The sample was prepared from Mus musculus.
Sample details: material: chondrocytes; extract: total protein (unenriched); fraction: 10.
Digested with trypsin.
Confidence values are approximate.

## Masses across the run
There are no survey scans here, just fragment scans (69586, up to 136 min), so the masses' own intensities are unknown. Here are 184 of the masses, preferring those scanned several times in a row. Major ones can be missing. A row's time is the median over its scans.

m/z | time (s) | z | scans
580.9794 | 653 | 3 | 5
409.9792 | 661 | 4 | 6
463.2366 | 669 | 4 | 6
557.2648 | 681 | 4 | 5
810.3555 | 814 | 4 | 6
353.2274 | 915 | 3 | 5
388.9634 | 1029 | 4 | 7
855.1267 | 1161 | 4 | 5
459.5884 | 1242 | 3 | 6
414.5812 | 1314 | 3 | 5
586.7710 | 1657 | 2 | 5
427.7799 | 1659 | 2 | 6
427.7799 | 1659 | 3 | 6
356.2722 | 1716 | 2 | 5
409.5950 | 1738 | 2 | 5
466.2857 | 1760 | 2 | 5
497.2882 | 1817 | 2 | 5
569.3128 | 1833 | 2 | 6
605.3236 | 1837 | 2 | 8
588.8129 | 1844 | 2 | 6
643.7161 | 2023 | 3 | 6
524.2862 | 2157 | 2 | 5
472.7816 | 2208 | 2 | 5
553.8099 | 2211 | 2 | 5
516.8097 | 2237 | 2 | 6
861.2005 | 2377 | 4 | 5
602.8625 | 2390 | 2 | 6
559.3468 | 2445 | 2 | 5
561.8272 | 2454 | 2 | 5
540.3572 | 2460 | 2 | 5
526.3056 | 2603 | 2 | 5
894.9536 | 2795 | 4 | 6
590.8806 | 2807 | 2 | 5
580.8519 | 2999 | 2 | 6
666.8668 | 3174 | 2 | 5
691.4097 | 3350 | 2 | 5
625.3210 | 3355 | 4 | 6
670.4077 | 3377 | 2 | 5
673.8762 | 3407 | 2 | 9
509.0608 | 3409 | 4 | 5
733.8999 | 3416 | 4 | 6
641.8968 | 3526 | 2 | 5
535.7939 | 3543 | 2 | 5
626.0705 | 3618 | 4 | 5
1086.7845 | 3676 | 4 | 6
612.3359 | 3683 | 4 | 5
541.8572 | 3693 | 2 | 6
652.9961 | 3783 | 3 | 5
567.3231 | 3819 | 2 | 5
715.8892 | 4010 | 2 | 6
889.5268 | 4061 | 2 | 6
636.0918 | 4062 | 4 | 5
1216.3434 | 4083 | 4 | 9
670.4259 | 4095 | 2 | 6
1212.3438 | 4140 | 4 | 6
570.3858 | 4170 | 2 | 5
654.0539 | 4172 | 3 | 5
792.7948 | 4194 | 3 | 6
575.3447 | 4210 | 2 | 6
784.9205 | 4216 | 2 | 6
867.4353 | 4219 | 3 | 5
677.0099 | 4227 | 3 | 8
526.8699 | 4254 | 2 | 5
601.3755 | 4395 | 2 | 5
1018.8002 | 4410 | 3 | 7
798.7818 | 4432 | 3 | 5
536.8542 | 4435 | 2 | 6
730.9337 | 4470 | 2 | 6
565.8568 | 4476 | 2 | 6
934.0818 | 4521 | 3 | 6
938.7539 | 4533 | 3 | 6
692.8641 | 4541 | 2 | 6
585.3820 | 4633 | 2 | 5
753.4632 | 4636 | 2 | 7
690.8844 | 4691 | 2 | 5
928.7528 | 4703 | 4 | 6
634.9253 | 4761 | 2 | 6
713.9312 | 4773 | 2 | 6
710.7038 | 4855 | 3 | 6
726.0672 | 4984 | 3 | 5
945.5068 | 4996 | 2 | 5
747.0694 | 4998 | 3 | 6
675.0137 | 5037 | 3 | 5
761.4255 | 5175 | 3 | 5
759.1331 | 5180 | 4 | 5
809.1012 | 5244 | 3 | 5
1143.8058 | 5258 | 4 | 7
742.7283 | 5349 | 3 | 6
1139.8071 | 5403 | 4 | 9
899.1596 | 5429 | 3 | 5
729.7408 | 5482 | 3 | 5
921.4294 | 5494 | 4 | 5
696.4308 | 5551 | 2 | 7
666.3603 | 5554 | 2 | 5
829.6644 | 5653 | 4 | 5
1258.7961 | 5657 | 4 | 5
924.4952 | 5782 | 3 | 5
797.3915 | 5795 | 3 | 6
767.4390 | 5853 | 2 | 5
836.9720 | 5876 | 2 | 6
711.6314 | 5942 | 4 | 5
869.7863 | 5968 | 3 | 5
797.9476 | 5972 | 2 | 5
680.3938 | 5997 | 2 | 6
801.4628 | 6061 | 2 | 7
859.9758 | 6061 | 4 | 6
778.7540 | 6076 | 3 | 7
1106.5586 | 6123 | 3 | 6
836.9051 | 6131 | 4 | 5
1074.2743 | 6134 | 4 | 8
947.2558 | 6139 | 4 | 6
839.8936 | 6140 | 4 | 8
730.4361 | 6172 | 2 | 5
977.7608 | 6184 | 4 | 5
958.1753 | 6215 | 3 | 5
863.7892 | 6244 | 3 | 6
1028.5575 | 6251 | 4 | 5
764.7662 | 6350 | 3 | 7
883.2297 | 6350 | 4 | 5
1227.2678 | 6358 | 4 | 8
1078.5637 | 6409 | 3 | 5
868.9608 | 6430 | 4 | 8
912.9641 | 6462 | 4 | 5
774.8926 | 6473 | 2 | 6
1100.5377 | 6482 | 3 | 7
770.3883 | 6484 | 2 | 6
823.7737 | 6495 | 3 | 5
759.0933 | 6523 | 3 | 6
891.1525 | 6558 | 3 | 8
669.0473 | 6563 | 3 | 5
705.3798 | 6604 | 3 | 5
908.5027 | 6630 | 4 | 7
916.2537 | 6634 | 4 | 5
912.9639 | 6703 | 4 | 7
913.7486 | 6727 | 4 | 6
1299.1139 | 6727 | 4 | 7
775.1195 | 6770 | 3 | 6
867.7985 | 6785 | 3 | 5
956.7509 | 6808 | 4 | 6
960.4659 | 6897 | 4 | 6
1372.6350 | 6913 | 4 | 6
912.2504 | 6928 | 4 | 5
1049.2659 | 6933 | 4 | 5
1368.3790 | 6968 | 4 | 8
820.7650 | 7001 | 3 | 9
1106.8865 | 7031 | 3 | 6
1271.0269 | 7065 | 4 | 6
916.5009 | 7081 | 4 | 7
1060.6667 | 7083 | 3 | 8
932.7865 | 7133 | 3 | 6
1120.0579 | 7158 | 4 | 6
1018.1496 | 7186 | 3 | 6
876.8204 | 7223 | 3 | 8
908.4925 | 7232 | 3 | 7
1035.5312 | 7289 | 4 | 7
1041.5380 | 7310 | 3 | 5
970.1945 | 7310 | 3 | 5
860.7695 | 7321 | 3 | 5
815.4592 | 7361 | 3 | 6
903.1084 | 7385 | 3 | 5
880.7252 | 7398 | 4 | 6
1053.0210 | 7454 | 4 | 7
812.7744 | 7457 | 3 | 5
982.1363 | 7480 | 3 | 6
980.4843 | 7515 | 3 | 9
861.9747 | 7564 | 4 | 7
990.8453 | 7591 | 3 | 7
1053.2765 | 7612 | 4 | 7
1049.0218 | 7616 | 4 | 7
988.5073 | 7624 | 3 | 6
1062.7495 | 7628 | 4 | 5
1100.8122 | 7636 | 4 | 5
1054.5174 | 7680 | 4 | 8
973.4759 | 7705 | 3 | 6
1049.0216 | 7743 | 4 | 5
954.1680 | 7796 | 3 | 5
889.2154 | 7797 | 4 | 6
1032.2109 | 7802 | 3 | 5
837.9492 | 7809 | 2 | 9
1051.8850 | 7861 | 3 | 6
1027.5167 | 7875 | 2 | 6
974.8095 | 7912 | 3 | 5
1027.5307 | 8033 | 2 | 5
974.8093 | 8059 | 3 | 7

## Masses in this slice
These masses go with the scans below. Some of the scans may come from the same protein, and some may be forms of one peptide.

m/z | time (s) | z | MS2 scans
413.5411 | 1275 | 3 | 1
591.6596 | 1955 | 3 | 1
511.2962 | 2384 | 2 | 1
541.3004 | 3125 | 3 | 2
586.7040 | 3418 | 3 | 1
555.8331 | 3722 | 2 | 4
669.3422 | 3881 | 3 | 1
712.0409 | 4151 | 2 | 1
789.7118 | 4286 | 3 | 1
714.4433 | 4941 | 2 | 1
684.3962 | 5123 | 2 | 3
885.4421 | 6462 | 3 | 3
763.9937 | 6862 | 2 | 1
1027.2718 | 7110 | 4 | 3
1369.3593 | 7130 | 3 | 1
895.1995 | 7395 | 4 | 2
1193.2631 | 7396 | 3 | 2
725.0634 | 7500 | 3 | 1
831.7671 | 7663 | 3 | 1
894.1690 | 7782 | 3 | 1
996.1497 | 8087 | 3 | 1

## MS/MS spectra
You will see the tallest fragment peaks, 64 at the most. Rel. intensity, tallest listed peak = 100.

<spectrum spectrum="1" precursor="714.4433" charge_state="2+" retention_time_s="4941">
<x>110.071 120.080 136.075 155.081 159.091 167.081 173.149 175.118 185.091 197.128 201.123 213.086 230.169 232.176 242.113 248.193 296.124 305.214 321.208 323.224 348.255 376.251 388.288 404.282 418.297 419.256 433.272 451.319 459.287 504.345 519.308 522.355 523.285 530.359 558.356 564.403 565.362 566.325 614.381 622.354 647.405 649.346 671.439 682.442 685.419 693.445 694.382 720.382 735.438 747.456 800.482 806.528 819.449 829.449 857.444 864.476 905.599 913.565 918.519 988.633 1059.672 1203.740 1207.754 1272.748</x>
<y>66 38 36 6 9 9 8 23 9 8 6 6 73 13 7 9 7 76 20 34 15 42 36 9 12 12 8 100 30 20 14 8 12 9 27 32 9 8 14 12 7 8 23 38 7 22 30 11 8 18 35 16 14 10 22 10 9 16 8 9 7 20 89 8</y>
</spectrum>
Assignments: 451.319 -> y1, 564.403 -> y2, 693.445 -> y3, 806.528 -> y4, 905.599 -> y5, 376.251 -> b1, 523.285 -> b2, 622.354 -> b3, 735.438 -> b4, 864.476 -> b5, 988.633 -> y6-CH4SO, 459.287 -> b2-CH4SO, 558.356 -> b3-CH4SO, 671.439 -> b4-CH4SO, 800.482 -> b5-CH4SO, 913.565 -> b6-CH4SO, 348.255 -> a1, 682.442 -> precursor-CH4SO²⁺, 305.214 -> tag ion
Match: [TMTpro]-AM[Oxidation]VLELK[TMTpro] [99%]

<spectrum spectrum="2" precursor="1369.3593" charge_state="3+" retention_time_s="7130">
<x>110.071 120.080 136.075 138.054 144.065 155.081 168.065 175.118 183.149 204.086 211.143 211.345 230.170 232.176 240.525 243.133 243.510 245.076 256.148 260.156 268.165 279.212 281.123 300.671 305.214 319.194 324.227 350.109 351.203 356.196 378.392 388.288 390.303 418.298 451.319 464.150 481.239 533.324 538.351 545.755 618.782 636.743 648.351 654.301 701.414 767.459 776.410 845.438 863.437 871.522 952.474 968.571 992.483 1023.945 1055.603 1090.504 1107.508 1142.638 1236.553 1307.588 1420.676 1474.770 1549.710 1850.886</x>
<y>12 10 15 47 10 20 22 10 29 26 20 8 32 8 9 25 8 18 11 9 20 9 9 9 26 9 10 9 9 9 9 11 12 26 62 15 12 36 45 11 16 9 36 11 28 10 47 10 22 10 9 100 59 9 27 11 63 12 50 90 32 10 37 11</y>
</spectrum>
Assignments: 451.319 -> y1, 538.351 -> y2, 701.414 -> y3, 871.522 -> y5, 968.571 -> y6, 1055.603 -> y7, 1142.638 -> y8, 418.298 -> b1, 533.324 -> b2, 648.351 -> b3, 776.410 -> b4, 863.437 -> b5, 992.483 -> b6, 1107.508 -> b7, 1236.553 -> b8, 1307.588 -> b9, 1420.676 -> b10, 1549.710 -> b11, 845.438 -> b5-H2O, 390.303 -> a1, 155.081 -> internal GP, 183.149 -> internal PL-CO, 211.143 -> internal PL, 243.133 -> internal LE, 245.076 -> internal ED, 268.165 -> internal GPL, 324.227 -> internal PLI, 136.075 -> Imm-Y, 305.214 -> tag ion
Match: [TMTpro]-LDDQSEDEALELEGPLIMPGSGSIYSSPGLYSK[TMTpro] [99%]

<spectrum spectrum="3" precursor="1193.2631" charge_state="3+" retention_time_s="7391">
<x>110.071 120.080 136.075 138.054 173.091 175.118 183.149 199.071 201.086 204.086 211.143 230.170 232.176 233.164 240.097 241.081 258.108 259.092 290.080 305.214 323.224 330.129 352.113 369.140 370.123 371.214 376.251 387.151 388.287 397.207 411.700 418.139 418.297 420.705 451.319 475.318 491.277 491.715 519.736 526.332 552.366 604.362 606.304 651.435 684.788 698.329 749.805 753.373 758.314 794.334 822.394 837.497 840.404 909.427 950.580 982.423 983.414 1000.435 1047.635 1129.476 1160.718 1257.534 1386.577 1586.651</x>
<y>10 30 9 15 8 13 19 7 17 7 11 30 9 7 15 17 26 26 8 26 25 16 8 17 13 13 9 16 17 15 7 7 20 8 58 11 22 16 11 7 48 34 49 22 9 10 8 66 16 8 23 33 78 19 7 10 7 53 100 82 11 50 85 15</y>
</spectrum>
Assignments: 451.319 -> y1, 552.366 -> y2, 651.435 -> y3, 837.497 -> y5, 950.580 -> y6, 1047.635 -> y7, 1160.718 -> y8, 376.251 -> b1, 491.277 -> b2, 606.304 -> b3, 753.373 -> b4, 840.404 -> b5, 1000.435 -> b6, 1129.476 -> b7, 1257.534 -> b8, 1386.577 -> b9, 1586.651 -> b11, 822.394 -> b5-H2O, 982.423 -> b6-H2O, 173.091 -> internal EA-CO, 183.149 -> internal IP-CO, 201.086 -> internal EA, 211.143 -> internal IP, 240.097 -> internal EQ-H2O, 241.081 -> internal EE-H2O, 258.108 -> internal EQ, 259.092 -> internal EE, 290.080 -> internal C[Carbamidomethyl]E, 330.129 -> internal EEA, 369.140 -> internal EQE-H2O, 387.151 -> internal EQE, 397.207 -> internal PLGE, 418.139 -> internal C[Carbamidomethyl]EQ, 120.080 -> Imm-F, 305.214 -> tag ion
Match: [TMTpro]-ADDFSC[Carbamidomethyl]EQEEAFLLAEEEIPLGEVTK[TMTpro] [99%]

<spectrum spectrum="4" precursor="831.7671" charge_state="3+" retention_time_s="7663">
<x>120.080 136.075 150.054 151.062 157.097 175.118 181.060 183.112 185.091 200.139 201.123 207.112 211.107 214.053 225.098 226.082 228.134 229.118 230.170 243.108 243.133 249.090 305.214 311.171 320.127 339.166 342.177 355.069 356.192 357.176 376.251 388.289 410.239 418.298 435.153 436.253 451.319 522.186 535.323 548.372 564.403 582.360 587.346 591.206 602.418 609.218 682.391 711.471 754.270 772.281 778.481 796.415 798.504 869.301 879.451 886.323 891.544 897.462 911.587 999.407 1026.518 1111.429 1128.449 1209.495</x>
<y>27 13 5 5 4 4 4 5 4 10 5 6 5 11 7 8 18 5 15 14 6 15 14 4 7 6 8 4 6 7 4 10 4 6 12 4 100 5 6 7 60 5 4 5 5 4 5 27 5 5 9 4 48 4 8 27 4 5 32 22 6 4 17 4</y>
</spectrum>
Assignments: 451.319 -> y1, 564.403 -> y2, 711.471 -> y3, 798.504 -> y4, 911.587 -> y5, 249.090 -> b2, 320.127 -> b3, 435.153 -> b4, 522.186 -> b5, 609.218 -> b6, 772.281 -> b7, 886.323 -> b8, 999.407 -> b9, 1128.449 -> b10, 185.091 -> b2-CH4SO, 591.206 -> b6-H2O, 754.270 -> b7-H2O, 869.301 -> b8-NH3, 1111.429 -> b10-NH3, 183.112 -> internal LS-H2O, 200.139 -> internal NL-CO, 201.123 -> internal LS, 211.107 -> internal EV-H2O, 228.134 -> internal NL, 229.118 -> internal EV, 243.108 -> internal QN, 243.133 -> internal LE, 339.166 -> internal NLE-H2O, 342.177 -> internal VQN, 356.192 -> internal QNI, 357.176 -> internal NLE, 120.080 -> Imm-F, 136.075 -> Imm-Y, 305.214 -> tag ion
Match: TM[Oxidation]ADSSYNLEVQNILSFLK[TMTpro] [99%]

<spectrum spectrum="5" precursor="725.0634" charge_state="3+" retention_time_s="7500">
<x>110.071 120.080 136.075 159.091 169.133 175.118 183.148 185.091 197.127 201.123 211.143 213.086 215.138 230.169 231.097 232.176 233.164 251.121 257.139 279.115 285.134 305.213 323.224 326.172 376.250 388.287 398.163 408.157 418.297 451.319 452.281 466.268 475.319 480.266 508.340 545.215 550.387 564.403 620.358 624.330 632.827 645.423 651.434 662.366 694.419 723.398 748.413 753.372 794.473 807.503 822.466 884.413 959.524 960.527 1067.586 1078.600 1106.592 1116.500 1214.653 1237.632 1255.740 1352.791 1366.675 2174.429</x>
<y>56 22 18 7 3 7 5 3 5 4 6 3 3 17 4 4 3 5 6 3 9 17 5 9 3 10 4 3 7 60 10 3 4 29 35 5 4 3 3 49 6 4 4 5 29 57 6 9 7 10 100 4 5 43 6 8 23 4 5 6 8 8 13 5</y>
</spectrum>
Assignments: 451.319 -> y1, 508.340 -> y2, 694.419 -> y3, 807.503 -> y4, 1067.586 -> y6, 1214.653 -> y7, 452.281 -> b1, 624.330 -> b3, 723.398 -> b4, 822.466 -> b5, 959.524 -> b6, 480.266 -> b6²⁺, 1106.592 -> b7, 1237.632 -> b8, 1366.675 -> b9, 794.473 -> a5, 1078.600 -> a7, 251.121 -> internal FM-CO, 257.139 -> internal HF-CO, 279.115 -> internal FM, 285.134 -> internal HF, 408.157 -> internal FME, 545.215 -> internal HFME, 110.071 -> Imm-H, 120.080 -> Imm-F, 159.091 -> Imm-W, 305.213 -> tag ion
Match: [TMTpro]-FGDVVHFMELWGK[TMTpro] [99%]

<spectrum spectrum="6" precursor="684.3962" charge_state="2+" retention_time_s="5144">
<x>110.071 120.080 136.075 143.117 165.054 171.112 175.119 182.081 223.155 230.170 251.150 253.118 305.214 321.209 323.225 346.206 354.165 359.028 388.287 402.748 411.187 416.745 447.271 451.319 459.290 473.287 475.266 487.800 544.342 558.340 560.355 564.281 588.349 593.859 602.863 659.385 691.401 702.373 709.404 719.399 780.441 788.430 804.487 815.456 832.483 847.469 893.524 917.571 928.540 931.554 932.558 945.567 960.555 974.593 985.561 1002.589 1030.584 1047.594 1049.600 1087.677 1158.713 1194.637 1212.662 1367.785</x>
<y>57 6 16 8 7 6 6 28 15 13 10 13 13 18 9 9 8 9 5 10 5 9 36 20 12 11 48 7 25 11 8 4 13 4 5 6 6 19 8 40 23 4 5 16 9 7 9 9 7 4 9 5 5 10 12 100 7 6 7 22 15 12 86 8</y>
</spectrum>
Assignments: 182.081 -> y1, 253.118 -> y2, 719.399 -> b3, 832.483 -> b4, 416.745 -> b4²⁺, 945.567 -> b5, 473.287 -> b5²⁺, 1002.589 -> b6, 558.340 -> b7²⁺, 593.859 -> b8²⁺, 702.373 -> b3-NH3, 815.456 -> b4-NH3, 928.540 -> b5-NH3, 985.561 -> b6-NH3, 691.401 -> a3, 804.487 -> a4, 917.571 -> a5, 974.593 -> a6, 1367.785 -> precursor, 136.075 -> Imm-Y, 305.214 -> tag ion
Match: [TMTpro]-REELIGIAY [99%]

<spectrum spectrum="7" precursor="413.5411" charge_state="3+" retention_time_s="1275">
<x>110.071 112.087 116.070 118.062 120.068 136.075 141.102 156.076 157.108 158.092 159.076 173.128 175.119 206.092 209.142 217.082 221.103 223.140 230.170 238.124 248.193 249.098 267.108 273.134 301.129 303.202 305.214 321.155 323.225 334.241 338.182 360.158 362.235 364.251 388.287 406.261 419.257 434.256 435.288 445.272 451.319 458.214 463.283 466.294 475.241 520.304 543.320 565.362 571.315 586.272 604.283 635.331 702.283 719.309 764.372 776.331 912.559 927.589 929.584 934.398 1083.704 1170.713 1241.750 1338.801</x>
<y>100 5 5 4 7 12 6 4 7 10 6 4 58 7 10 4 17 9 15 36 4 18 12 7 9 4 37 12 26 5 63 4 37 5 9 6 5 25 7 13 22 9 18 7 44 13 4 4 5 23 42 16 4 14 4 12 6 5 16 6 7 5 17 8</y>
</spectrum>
Assignments: 175.119 -> y1, 338.182 -> y2, 475.241 -> y3, 238.124 -> y3²⁺, 604.283 -> y4, 719.309 -> y5, 360.158 -> y5²⁺, 776.331 -> y6, 362.235 -> b1, 463.283 -> b2, 520.304 -> b3, 635.331 -> b4, 764.372 -> b5, 157.108 -> y1-H2O, 158.092 -> y1-NH3, 321.155 -> y2-NH3, 458.214 -> y3-NH3, 586.272 -> y4-H2O, 702.283 -> y5-NH3, 445.272 -> b2-H2O, 334.241 -> a1, 435.288 -> a2, 159.076 -> internal TG, 249.098 -> internal EH-H2O, 267.108 -> internal EH, 273.134 -> internal HY-CO, 301.129 -> internal HY, 110.071 -> Imm-H, 112.087 -> Imm-R-NH3, 136.075 -> Imm-Y, 305.214 -> tag ion
Match: [TMTpro]-GTGN[Deamidated]EHYR [99%]

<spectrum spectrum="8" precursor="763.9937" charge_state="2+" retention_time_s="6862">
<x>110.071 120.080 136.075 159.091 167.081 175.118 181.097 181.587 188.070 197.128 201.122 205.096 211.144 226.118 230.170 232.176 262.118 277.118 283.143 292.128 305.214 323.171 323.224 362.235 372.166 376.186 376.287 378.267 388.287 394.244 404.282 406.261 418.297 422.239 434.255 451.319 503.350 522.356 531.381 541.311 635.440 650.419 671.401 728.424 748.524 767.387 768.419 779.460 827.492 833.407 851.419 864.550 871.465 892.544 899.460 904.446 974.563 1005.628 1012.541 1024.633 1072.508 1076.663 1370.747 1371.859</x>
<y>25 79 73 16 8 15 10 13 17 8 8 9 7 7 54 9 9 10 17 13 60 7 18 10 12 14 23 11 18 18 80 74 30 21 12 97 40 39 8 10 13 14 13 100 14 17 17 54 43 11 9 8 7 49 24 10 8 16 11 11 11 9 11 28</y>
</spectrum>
Assignments: 451.319 -> y1, 522.356 -> y2, 635.440 -> y3, 748.524 -> y4, 1024.633 -> y6, 404.282 -> b1, 503.350 -> b2, 650.419 -> b3, 779.460 -> b4, 892.544 -> b5, 1005.628 -> b6, 1076.663 -> b7, 376.287 -> a1, 864.550 -> a5, 376.186 -> internal VFE, 120.080 -> Imm-F, 305.214 -> tag ion
Match: [TMTpro]-VVFELIAK[TMTpro] [99%]

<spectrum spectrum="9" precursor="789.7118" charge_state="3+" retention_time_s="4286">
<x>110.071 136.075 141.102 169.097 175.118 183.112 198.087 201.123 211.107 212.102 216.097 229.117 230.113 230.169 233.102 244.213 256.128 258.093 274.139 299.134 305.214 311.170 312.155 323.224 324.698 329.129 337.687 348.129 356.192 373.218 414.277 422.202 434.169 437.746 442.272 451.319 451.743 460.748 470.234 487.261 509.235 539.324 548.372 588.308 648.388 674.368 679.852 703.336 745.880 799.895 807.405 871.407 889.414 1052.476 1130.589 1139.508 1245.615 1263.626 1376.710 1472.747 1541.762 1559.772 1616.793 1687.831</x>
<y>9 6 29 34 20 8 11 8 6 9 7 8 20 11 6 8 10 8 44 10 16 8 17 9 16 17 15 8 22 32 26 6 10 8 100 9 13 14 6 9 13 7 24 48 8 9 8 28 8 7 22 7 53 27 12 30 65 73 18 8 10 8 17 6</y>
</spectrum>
Assignments: 274.139 -> y3, 434.169 -> y4, 442.272 -> b1, 539.324 -> b2, 807.405 -> b4, 460.748 -> b5²⁺, 1263.626 -> b8, 1376.710 -> b9, 745.880 -> b10²⁺, 256.128 -> y3-H2O, 674.368 -> b3-H2O, 337.687 -> b3-H2O²⁺, 451.743 -> b5-H2O²⁺, 1130.589 -> b7-H2O, 1245.615 -> b8-H2O, 679.852 -> b9-H2O²⁺, 1472.747 -> b10-H2O, 1559.772 -> b11-H2O, 1616.793 -> b12-H2O, 1687.831 -> b13-H2O, 414.277 -> a1, 141.102 -> internal PA-CO, 169.097 -> internal PA, 198.087 -> internal SGA-H2O, 201.123 -> internal DI-CO, 216.097 -> internal SGA, 229.117 -> internal DI, 258.093 -> internal C[Carbamidomethyl]P, 329.129 -> internal C[Carbamidomethyl]PA, 110.071 -> Imm-H, 305.214 -> tag ion
Match: [TMTpro]-HPH[Oxidation]DIIDDINSGAVEC[Carbamidomethyl]PAS [65%]; alternatively [TMTpro]-HP[Oxidation]HDIIDDINSGAVEC[Carbamidomethyl]PAS [10%]
Localization is not certain.

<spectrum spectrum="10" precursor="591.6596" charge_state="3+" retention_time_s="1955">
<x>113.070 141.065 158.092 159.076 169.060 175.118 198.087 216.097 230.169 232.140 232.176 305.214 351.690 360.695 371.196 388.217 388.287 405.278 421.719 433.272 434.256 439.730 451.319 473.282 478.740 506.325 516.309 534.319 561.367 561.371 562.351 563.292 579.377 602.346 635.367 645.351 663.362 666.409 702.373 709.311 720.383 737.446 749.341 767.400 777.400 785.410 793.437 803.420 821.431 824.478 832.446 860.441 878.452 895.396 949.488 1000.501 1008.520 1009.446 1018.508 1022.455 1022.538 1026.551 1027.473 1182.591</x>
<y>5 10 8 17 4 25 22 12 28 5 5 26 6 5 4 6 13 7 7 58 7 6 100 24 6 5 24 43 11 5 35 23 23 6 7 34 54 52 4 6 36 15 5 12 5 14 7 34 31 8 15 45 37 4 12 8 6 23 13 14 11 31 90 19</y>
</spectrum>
Assignments: 451.319 -> y1, 579.377 -> y2, 666.409 -> y3, 737.446 -> y4, 824.478 -> y5, 433.272 -> b1, 534.319 -> b2, 663.362 -> b3, 720.383 -> b4, 821.431 -> b5, 878.452 -> b6, 949.488 -> b7, 561.367 -> y2-H2O, 562.351 -> y2-NH3, 516.309 -> b2-H2O, 645.351 -> b3-H2O, 702.373 -> b4-H2O, 803.420 -> b5-H2O, 860.441 -> b6-H2O, 1018.508 -> b8-H2O, 405.278 -> a1, 506.325 -> a2, 635.367 -> a3, 793.437 -> a5, 141.065 -> internal GT-H2O, 159.076 -> internal GT, 198.087 -> internal SQ-H2O, 216.097 -> internal SQ, 305.214 -> tag ion
Match: [TMTpro]-QTEGTGASASQK[TMTpro] [99%]

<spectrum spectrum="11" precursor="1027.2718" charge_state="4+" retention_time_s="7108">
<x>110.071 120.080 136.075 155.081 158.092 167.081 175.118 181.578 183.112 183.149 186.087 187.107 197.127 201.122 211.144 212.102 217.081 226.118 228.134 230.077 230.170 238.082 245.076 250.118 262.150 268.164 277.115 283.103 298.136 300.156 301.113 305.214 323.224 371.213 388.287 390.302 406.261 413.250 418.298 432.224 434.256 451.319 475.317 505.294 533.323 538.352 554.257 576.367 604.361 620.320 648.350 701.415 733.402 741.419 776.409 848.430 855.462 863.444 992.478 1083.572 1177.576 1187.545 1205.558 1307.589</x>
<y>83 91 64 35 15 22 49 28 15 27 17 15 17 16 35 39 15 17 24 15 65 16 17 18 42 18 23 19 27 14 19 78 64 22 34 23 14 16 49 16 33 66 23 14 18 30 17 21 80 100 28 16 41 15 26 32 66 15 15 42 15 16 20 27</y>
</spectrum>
Same neutral mass as scan 2, in a different charge state and at about the same time. Shared peaks include that scan's b3, b4, b5, b6, b9, y1, y2 and y3.
Assignments: 451.319 -> y1, 538.352 -> y2, 701.415 -> y3, 418.298 -> b1, 533.323 -> b2, 648.350 -> b3, 776.409 -> b4, 863.444 -> b5, 992.478 -> b6, 1307.589 -> b9, 390.302 -> a1, 136.075 -> Imm-Y, 305.214 -> tag ion
Match: [TMTpro]-LDDQSEDEALELEGPLIMPGSGSIYSSPGLYSK[TMTpro] [90%]

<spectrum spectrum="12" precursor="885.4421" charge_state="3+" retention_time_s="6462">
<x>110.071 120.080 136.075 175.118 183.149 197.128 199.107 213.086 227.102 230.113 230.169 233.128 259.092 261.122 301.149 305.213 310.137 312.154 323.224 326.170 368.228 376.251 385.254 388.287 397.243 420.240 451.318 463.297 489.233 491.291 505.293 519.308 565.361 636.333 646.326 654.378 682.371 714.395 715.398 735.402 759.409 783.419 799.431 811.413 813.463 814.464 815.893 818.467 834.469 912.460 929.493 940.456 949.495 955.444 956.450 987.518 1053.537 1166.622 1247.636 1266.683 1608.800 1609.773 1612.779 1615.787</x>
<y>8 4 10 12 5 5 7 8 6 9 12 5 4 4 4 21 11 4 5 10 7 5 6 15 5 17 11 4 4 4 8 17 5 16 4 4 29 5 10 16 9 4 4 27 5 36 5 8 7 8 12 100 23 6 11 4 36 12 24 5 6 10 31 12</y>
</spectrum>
Assignments: 175.118 -> y1, 646.326 -> y6, 759.409 -> y7, 987.518 -> y9, 1247.636 -> y11, 376.251 -> b1, 505.293 -> b2, 636.333 -> b3, 735.402 -> b4, 834.469 -> b5, 949.495 -> b6, 136.075 -> Imm-Y, 305.213 -> tag ion
Match: [TMTpro]-AEMVVDPETMPYLDIANQTGR [99%]
Likely interfering peptide: [TMTpro]-WSFDDVPMTPLR (2+), giving 385.254 -> y3, 714.395 -> y6, 813.463 -> y7, 955.444 -> b5

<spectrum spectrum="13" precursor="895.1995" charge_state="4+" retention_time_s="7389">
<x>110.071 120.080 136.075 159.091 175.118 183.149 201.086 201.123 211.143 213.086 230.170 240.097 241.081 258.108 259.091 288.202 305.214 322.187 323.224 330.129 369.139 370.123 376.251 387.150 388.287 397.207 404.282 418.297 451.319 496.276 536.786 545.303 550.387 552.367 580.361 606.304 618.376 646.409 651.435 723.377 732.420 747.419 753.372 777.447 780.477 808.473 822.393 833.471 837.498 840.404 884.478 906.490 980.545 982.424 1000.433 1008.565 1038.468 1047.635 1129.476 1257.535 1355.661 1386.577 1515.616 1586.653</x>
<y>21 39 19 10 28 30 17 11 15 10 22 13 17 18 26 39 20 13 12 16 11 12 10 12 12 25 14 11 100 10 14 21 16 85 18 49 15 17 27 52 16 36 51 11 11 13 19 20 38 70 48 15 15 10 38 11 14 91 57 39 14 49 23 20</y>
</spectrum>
Same neutral mass as scan 3, at another charge and at about the same time. Recurring here: that scan's b8, b9, b11, y1, y2, y3, y5 and y7.
Assignments: 451.319 -> y1, 552.367 -> y2, 651.435 -> y3, 780.477 -> y4, 837.498 -> y5, 1047.635 -> y7, 376.251 -> b1, 606.304 -> b3, 753.372 -> b4, 840.404 -> b5, 1000.433 -> b6, 1129.476 -> b7, 1257.535 -> b8, 1386.577 -> b9, 1515.616 -> b10, 1586.653 -> b11, 822.393 -> b5-H2O, 982.424 -> b6-H2O, 183.149 -> internal IP-CO, 201.086 -> internal EA, 201.123 -> internal VT, 211.143 -> internal IP, 240.097 -> internal EQ-H2O, 241.081 -> internal EE-H2O, 258.108 -> internal EQ, 259.091 -> internal EE, 330.129 -> internal EEA, 369.139 -> internal EQE-H2O, 387.150 -> internal EQE, 397.207 -> internal PLGE, 496.276 -> internal PLGEV, 120.080 -> Imm-F, 305.214 -> tag ion
Match: [TMTpro]-ADDFSC[Carbamidomethyl]EQEEAFLLAEEEIPLGEVTK[TMTpro] [99%]
Likely interfering peptide: [TMTpro]-VLEMETTVEDLQWDIEK[TMTpro] (3+), giving 580.361 -> y2, 646.409 -> b3, 777.447 -> b4, 808.473 -> y4, 906.490 -> b5

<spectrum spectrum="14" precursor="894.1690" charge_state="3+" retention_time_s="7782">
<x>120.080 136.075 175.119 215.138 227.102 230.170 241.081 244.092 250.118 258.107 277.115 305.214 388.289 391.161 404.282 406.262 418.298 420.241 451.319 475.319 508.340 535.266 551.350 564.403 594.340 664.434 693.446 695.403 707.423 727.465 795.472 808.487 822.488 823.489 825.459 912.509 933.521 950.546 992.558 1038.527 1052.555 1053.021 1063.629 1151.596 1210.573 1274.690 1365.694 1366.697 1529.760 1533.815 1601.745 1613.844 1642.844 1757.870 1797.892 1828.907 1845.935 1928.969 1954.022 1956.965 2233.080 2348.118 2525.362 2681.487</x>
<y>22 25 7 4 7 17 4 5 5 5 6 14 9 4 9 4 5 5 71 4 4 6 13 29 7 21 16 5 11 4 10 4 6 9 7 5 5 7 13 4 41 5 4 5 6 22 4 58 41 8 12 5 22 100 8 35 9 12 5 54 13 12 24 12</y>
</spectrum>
Assignments: 451.319 -> y1, 564.403 -> y2, 727.465 -> y3, 1274.690 -> y8, 406.262 -> b1, 594.340 -> b3, 707.423 -> b4, 992.558 -> b7, 1954.022 -> b16, 136.075 -> Imm-Y, 305.214 -> tag ion
Match: [TMTpro]-TSTILGDITSIPELADYIK[TMTpro] and a sodium ion in place of a proton (+21.982 Da), position not fixed by the fragments [40%]

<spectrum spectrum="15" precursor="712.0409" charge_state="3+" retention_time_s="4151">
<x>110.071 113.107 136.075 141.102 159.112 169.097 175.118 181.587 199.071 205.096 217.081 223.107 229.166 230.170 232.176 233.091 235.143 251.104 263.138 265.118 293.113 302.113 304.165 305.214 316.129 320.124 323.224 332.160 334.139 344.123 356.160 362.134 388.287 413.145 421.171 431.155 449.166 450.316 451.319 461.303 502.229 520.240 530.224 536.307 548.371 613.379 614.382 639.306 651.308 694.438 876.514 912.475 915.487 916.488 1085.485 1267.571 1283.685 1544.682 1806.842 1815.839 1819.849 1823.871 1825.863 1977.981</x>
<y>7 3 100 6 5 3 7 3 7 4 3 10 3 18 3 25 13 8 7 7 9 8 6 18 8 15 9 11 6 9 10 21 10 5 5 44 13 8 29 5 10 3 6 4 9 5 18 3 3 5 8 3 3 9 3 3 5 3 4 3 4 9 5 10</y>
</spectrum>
Assignments: 451.319 -> y1, 1283.685 -> y9, 651.308 -> b3, 1085.485 -> b7, 305.214 -> tag ion
Match: [TMTpro]-GC[Carbamidomethyl]EVTPDVNISGQK[TMTpro] with a sodium ion in place of a proton (+21.982 Da); the site is not settled [25%]

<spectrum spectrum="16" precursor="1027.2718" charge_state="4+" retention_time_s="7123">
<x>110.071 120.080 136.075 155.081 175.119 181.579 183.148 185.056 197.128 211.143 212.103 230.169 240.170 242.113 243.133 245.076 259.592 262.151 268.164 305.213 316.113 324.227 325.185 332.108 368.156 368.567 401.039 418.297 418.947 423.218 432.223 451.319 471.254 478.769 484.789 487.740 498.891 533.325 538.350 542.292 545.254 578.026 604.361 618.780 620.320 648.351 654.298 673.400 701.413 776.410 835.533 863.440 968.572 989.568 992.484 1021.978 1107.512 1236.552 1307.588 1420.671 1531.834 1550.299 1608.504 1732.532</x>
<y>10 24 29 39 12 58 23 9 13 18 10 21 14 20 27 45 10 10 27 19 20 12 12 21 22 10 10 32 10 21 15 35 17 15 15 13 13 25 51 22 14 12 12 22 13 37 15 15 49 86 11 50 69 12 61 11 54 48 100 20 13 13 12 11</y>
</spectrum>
The same precursor as scan 11 and at about the same time. Recurring here: scan 11's b3, b4, b5, b6, b9, y1, y2 and y3.
Assignments: 451.319 -> y1, 538.350 -> y2, 701.413 -> y3, 968.572 -> y6, 484.789 -> y6²⁺, 418.297 -> b1, 533.325 -> b2, 648.351 -> b3, 776.410 -> b4, 863.440 -> b5, 992.484 -> b6, 1107.512 -> b7, 1236.552 -> b8, 1307.588 -> b9, 1420.671 -> b10, 155.081 -> internal GP, 183.148 -> internal PL-CO, 211.143 -> internal PL, 242.113 -> internal PGS, 243.133 -> internal LE, 245.076 -> internal ED, 268.164 -> internal GPL, 316.113 -> internal DEA, 324.227 -> internal PLI, 332.108 -> internal SED, 136.075 -> Imm-Y, 305.213 -> tag ion
Match: [TMTpro]-LDDQSEDEALELEGPLIMPGSGSIYSSPGLYSK[TMTpro] [90%]

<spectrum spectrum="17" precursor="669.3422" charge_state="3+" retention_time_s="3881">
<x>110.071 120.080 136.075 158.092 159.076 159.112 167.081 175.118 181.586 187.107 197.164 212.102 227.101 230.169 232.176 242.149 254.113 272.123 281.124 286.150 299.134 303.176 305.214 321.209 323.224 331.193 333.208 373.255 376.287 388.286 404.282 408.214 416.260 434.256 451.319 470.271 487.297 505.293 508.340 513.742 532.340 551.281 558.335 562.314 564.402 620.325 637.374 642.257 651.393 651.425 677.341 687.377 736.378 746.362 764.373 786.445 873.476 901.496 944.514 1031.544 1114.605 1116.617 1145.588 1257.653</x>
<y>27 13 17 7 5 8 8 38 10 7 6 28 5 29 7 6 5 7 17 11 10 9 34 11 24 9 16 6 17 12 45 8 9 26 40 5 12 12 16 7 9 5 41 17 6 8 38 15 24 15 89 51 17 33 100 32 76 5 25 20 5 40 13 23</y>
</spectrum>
Assignments: 175.118 -> y1, 303.176 -> y2, 416.260 -> y3, 487.297 -> y4, 558.335 -> y5, 687.377 -> y6, 786.445 -> y7, 873.476 -> y8, 944.514 -> y9, 1031.544 -> y10, 1145.588 -> y11, 434.256 -> b1, 505.293 -> b2, 562.314 -> b3, 677.341 -> b4, 764.373 -> b5, 158.092 -> y1-NH3, 286.150 -> y2-NH3, 470.271 -> y4-NH3, 746.362 -> b5-H2O, 736.378 -> a5, 159.076 -> internal SA, 159.112 -> internal SV-CO, 187.107 -> internal SV, 212.102 -> internal PN, 242.149 -> internal LQ, 254.113 -> internal EAA-H2O, 272.123 -> internal EAA, 281.124 -> internal SPN-H2O, 299.134 -> internal SPN, 305.214 -> tag ion
Match: [TMTpro]-EAGDSPNSASVEAALQR [99%]

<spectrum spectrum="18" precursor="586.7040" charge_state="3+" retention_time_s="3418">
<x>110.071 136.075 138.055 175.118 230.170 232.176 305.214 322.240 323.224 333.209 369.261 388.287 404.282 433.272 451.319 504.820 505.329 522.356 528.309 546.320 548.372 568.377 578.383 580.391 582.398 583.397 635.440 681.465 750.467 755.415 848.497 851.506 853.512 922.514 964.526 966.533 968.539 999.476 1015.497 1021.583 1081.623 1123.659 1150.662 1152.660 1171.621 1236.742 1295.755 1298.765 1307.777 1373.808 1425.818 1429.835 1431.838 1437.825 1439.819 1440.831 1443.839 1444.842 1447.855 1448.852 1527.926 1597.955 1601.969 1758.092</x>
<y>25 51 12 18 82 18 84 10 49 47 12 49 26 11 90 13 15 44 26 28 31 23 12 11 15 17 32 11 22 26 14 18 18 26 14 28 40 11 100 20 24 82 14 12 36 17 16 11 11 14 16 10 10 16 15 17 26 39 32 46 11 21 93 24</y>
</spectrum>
Assignments: 451.319 -> y1, 522.356 -> y2, 635.440 -> y3, 750.467 -> y4, 922.514 -> y6, 1021.583 -> y7, 369.261 -> b1²⁺, 504.820 -> b4²⁺, 1123.659 -> b5, 1236.742 -> b6, 1307.777 -> b7, 505.329 -> y2-NH3, 1758.092 -> precursor, 305.214 -> tag ion
Match: [TMTpro]-K[TMTpro]VGDDIAK[TMTpro] [99%]

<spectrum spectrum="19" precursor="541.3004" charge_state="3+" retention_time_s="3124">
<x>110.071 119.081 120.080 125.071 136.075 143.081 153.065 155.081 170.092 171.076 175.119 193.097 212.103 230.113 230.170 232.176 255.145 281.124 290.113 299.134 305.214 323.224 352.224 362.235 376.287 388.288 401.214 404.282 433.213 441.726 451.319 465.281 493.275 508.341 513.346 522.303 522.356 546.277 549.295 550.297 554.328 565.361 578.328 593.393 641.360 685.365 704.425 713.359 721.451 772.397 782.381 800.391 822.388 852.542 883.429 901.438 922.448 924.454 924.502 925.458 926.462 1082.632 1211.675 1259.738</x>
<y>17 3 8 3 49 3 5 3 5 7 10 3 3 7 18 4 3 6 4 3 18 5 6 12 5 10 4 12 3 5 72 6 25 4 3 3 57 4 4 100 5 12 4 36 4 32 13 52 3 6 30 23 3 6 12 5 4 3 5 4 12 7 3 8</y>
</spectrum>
Assignments: 451.319 -> y1, 522.356 -> y2, 593.393 -> y3, 721.451 -> y4, 362.235 -> b1, 493.275 -> b2, 550.297 -> b3, 713.359 -> b4, 800.391 -> b5, 901.438 -> b6, 704.425 -> y4-NH3, 782.381 -> b5-H2O, 883.429 -> b6-H2O, 465.281 -> a2, 522.303 -> a3, 685.365 -> a4, 772.397 -> a5, 143.081 -> internal AA, 212.103 -> internal TQ-H2O, 230.113 -> internal TQ, 136.075 -> Imm-Y, 305.214 -> tag ion
Match: [TMTpro]-GMGYSTQAAK[TMTpro] [99%]

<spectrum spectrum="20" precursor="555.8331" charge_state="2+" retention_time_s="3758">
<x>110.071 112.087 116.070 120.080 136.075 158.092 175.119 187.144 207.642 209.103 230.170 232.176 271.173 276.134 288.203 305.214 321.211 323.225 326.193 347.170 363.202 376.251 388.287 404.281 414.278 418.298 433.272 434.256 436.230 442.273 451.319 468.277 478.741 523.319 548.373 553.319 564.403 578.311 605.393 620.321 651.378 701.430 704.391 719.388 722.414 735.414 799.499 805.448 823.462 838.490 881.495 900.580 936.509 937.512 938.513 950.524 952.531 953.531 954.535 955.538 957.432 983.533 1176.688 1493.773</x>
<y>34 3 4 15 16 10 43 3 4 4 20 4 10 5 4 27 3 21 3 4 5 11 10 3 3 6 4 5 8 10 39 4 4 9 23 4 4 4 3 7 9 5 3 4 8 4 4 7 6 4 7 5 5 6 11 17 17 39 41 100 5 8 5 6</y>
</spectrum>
Assignments: 175.119 -> y1, 288.203 -> y2, 735.414 -> y6, 376.251 -> b1, 523.319 -> b2, 651.378 -> b3, 722.414 -> b4, 823.462 -> b5, 158.092 -> y1-NH3, 271.173 -> y2-NH3, 442.273 -> y4-H2O, 805.448 -> b5-H2O, 347.170 -> internal FQA, 112.087 -> Imm-R-NH3, 120.080 -> Imm-F, 305.214 -> tag ion
Match: [TMTpro]-AFQATLR [98%]

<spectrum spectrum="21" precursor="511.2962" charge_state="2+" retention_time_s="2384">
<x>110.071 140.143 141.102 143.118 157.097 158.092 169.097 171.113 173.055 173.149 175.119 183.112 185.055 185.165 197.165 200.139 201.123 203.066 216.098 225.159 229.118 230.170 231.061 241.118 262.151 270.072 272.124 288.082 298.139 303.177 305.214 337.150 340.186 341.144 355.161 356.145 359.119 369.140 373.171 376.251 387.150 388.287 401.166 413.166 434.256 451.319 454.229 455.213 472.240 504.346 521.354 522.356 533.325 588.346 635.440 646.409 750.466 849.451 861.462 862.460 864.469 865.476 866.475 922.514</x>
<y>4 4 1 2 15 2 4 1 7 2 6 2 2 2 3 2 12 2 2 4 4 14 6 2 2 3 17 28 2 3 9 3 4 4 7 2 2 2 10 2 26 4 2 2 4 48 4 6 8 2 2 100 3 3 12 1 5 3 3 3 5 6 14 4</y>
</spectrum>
Relative to scan 18, the neutral mass is about 736.51 Da lighter. Shared peaks include scan 18's y1, y2, y3, y4 and y6. Moved by the same mass: that scan's b5 to 387.150 (b4 here).
Assignments: 451.319 -> y1, 522.356 -> y2, 635.440 -> y3, 750.466 -> y4, 922.514 -> y6, 157.097 -> b2, 272.124 -> b3, 387.150 -> b4, 504.346 -> y2-H2O, 369.140 -> b4-H2O, 173.055 -> internal GD, 201.123 -> internal DI-CO, 203.066 -> internal DD-CO, 229.118 -> internal DI, 231.061 -> internal DD, 288.082 -> internal GDD, 401.166 -> internal GDDI, 305.214 -> tag ion
Match: VGDDIAK[TMTpro] [99%]

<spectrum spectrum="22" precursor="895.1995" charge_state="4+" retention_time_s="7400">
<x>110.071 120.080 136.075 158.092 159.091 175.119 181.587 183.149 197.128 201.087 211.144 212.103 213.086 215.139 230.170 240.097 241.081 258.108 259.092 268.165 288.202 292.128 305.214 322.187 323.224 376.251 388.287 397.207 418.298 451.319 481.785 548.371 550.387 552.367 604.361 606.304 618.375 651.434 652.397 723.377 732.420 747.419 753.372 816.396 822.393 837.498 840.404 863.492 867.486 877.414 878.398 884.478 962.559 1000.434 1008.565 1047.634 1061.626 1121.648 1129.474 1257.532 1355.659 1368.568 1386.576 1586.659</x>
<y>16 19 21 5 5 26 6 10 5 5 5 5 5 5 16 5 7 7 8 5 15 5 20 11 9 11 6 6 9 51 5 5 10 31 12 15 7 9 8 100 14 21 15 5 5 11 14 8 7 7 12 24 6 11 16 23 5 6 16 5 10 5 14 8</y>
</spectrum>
Same precursor as scan 13 and at about the same time. Shared peaks include scan 13's b8, b9, b11, y1, y2, y3, y5 and y7.
Assignments: 451.319 -> y1, 552.367 -> y2, 651.434 -> y3, 837.498 -> y5, 1047.634 -> y7, 376.251 -> b1, 606.304 -> b3, 753.372 -> b4, 840.404 -> b5, 1000.434 -> b6, 1129.474 -> b7, 1257.532 -> b8, 1386.576 -> b9, 1586.659 -> b11, 822.393 -> b5-H2O, 1368.568 -> b9-H2O, 268.165 -> internal PLG, 397.207 -> internal PLGE, 120.080 -> Imm-F, 305.214 -> tag ion
Match: [TMTpro]-ADDFSC[Carbamidomethyl]EQEEAFLLAEEEIPLGEVTK[TMTpro] [99%]

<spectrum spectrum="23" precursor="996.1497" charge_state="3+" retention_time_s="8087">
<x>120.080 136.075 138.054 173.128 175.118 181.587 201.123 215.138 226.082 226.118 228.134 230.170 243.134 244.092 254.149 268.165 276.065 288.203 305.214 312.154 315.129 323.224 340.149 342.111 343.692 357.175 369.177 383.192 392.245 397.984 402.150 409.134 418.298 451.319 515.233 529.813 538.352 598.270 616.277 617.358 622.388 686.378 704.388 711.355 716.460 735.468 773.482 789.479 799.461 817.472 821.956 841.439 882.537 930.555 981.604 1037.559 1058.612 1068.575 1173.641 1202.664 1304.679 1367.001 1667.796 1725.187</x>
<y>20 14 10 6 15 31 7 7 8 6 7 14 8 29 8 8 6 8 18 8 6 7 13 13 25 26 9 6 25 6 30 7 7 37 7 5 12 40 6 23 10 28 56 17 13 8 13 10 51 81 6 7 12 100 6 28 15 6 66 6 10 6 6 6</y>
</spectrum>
Assignments: 342.111 -> y2, 392.245 -> b1, 617.358 -> b3, 704.388 -> b4, 817.472 -> b5, 930.555 -> b6, 1058.612 -> b7, 1173.641 -> b8, 1304.679 -> b9, 686.378 -> b4-H2O, 799.461 -> b5-H2O, 789.479 -> a5, 173.128 -> internal SL-CO, 201.123 -> internal SL, 215.138 -> internal LE-CO, 226.118 -> internal PQ, 243.134 -> internal LE, 244.092 -> internal QD, 276.065 -> internal DC[Carbamidomethyl], 315.129 -> internal NEA, 357.175 -> internal LQD, 136.075 -> Imm-Y, 305.214 -> tag ion
Match: [TMTpro]-SPQSLLQDMLATVGVLEENEADC[Carbamidomethyl]Y [90%]

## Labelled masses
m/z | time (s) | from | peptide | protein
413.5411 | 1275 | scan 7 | [TMTpro]-GTGN[Deamidated]EHYR | Nub1
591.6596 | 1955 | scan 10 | [TMTpro]-QTEGTGASASQK[TMTpro] | Nbr1
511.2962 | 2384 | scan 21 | VGDDIAK[TMTpro] | Rpl12
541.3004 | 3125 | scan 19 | [TMTpro]-GMGYSTQAAK[TMTpro] | Nub1
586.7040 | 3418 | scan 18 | [TMTpro]-K[TMTpro]VGDDIAK[TMTpro] | Rpl12
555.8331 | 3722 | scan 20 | [TMTpro]-AFQATLR | Brat1
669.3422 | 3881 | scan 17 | [TMTpro]-EAGDSPNSASVEAALQR | Brat1
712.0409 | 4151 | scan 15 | [TMTpro]-GC[Carbamidomethyl]EVTPDVNISGQK[TMTpro], carrying a sodium ion in place of a proton (+21.982 Da) at an undetermined site (only a guess) | Fermt2, if the peptide is right
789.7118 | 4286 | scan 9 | [TMTpro]-HPH[Oxidation]DIIDDINSGAVEC[Carbamidomethyl]PAS (uncertain) | Rpl12, if the peptide is right
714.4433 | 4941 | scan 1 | [TMTpro]-AM[Oxidation]VLELK[TMTpro] | Nub1
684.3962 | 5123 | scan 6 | [TMTpro]-REELIGIAY | Fermt2
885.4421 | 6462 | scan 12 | [TMTpro]-AEMVVDPETMPYLDIANQTGR | Nub1
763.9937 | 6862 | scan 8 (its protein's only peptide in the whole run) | [TMTpro]-VVFELIAK[TMTpro] | Dnajc21 (rests on one peptide)
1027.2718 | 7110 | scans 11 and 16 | [TMTpro]-LDDQSEDEALELEGPLIMPGSGSIYSSPGLYSK[TMTpro] | Fermt2
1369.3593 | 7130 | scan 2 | [TMTpro]-LDDQSEDEALELEGPLIMPGSGSIYSSPGLYSK[TMTpro] | Fermt2
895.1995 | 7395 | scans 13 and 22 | [TMTpro]-ADDFSC[Carbamidomethyl]EQEEAFLLAEEEIPLGEVTK[TMTpro] | Nbr1
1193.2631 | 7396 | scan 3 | [TMTpro]-ADDFSC[Carbamidomethyl]EQEEAFLLAEEEIPLGEVTK[TMTpro] | Nbr1
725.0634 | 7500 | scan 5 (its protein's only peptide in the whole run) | [TMTpro]-FGDVVHFMELWGK[TMTpro] | Ints9 (rests on one peptide)
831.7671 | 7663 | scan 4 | TM[Oxidation]ADSSYNLEVQNILSFLK[TMTpro] | Fermt2
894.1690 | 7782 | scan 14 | [TMTpro]-TSTILGDITSIPELADYIK[TMTpro], carrying a sodium ion in place of a proton (+21.982 Da) at an undetermined site (only a guess) | Fermt2, if the peptide is right
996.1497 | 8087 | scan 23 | [TMTpro]-SPQSLLQDMLATVGVLEENEADC[Carbamidomethyl]Y | Brat1

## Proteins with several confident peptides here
- Scans 1, 7, 12 and 19: 4 peptides of NEDD8 ultimate buster 1 (Nub1, P54729). These scans cover residues 71-78, 154-160, 201-221 and 440-449 of its 614 residues.
- Scans 2, 4, 6, 11 and 16: 3 peptides of Fermitin family homolog 2 (Fermt2, Q8CIB5). These scans cover residues 155-187, 479-497 and 582-590 of its 680 residues. Scans 14 and 15 may belong here too.
- Scans 3, 10, 13 and 22: 2 peptides of Next to BRCA1 gene 1 protein (Nbr1, P97432). These scans cover residues 501-538 of its 988 residues.
- Scans 17, 20 and 23: 3 peptides of Integrator complex assembly factor BRAT1 (Brat1, Q8C3R1). These scans cover residues 470-476, 739-755 and 799-822 of its 822 residues.
- Scans 18 and 21: 2 peptides of Large ribosomal subunit protein uL11 (Rpl12, P35979). These scans cover residues 41-48 of its 165 residues. Scan 9 may belong here too.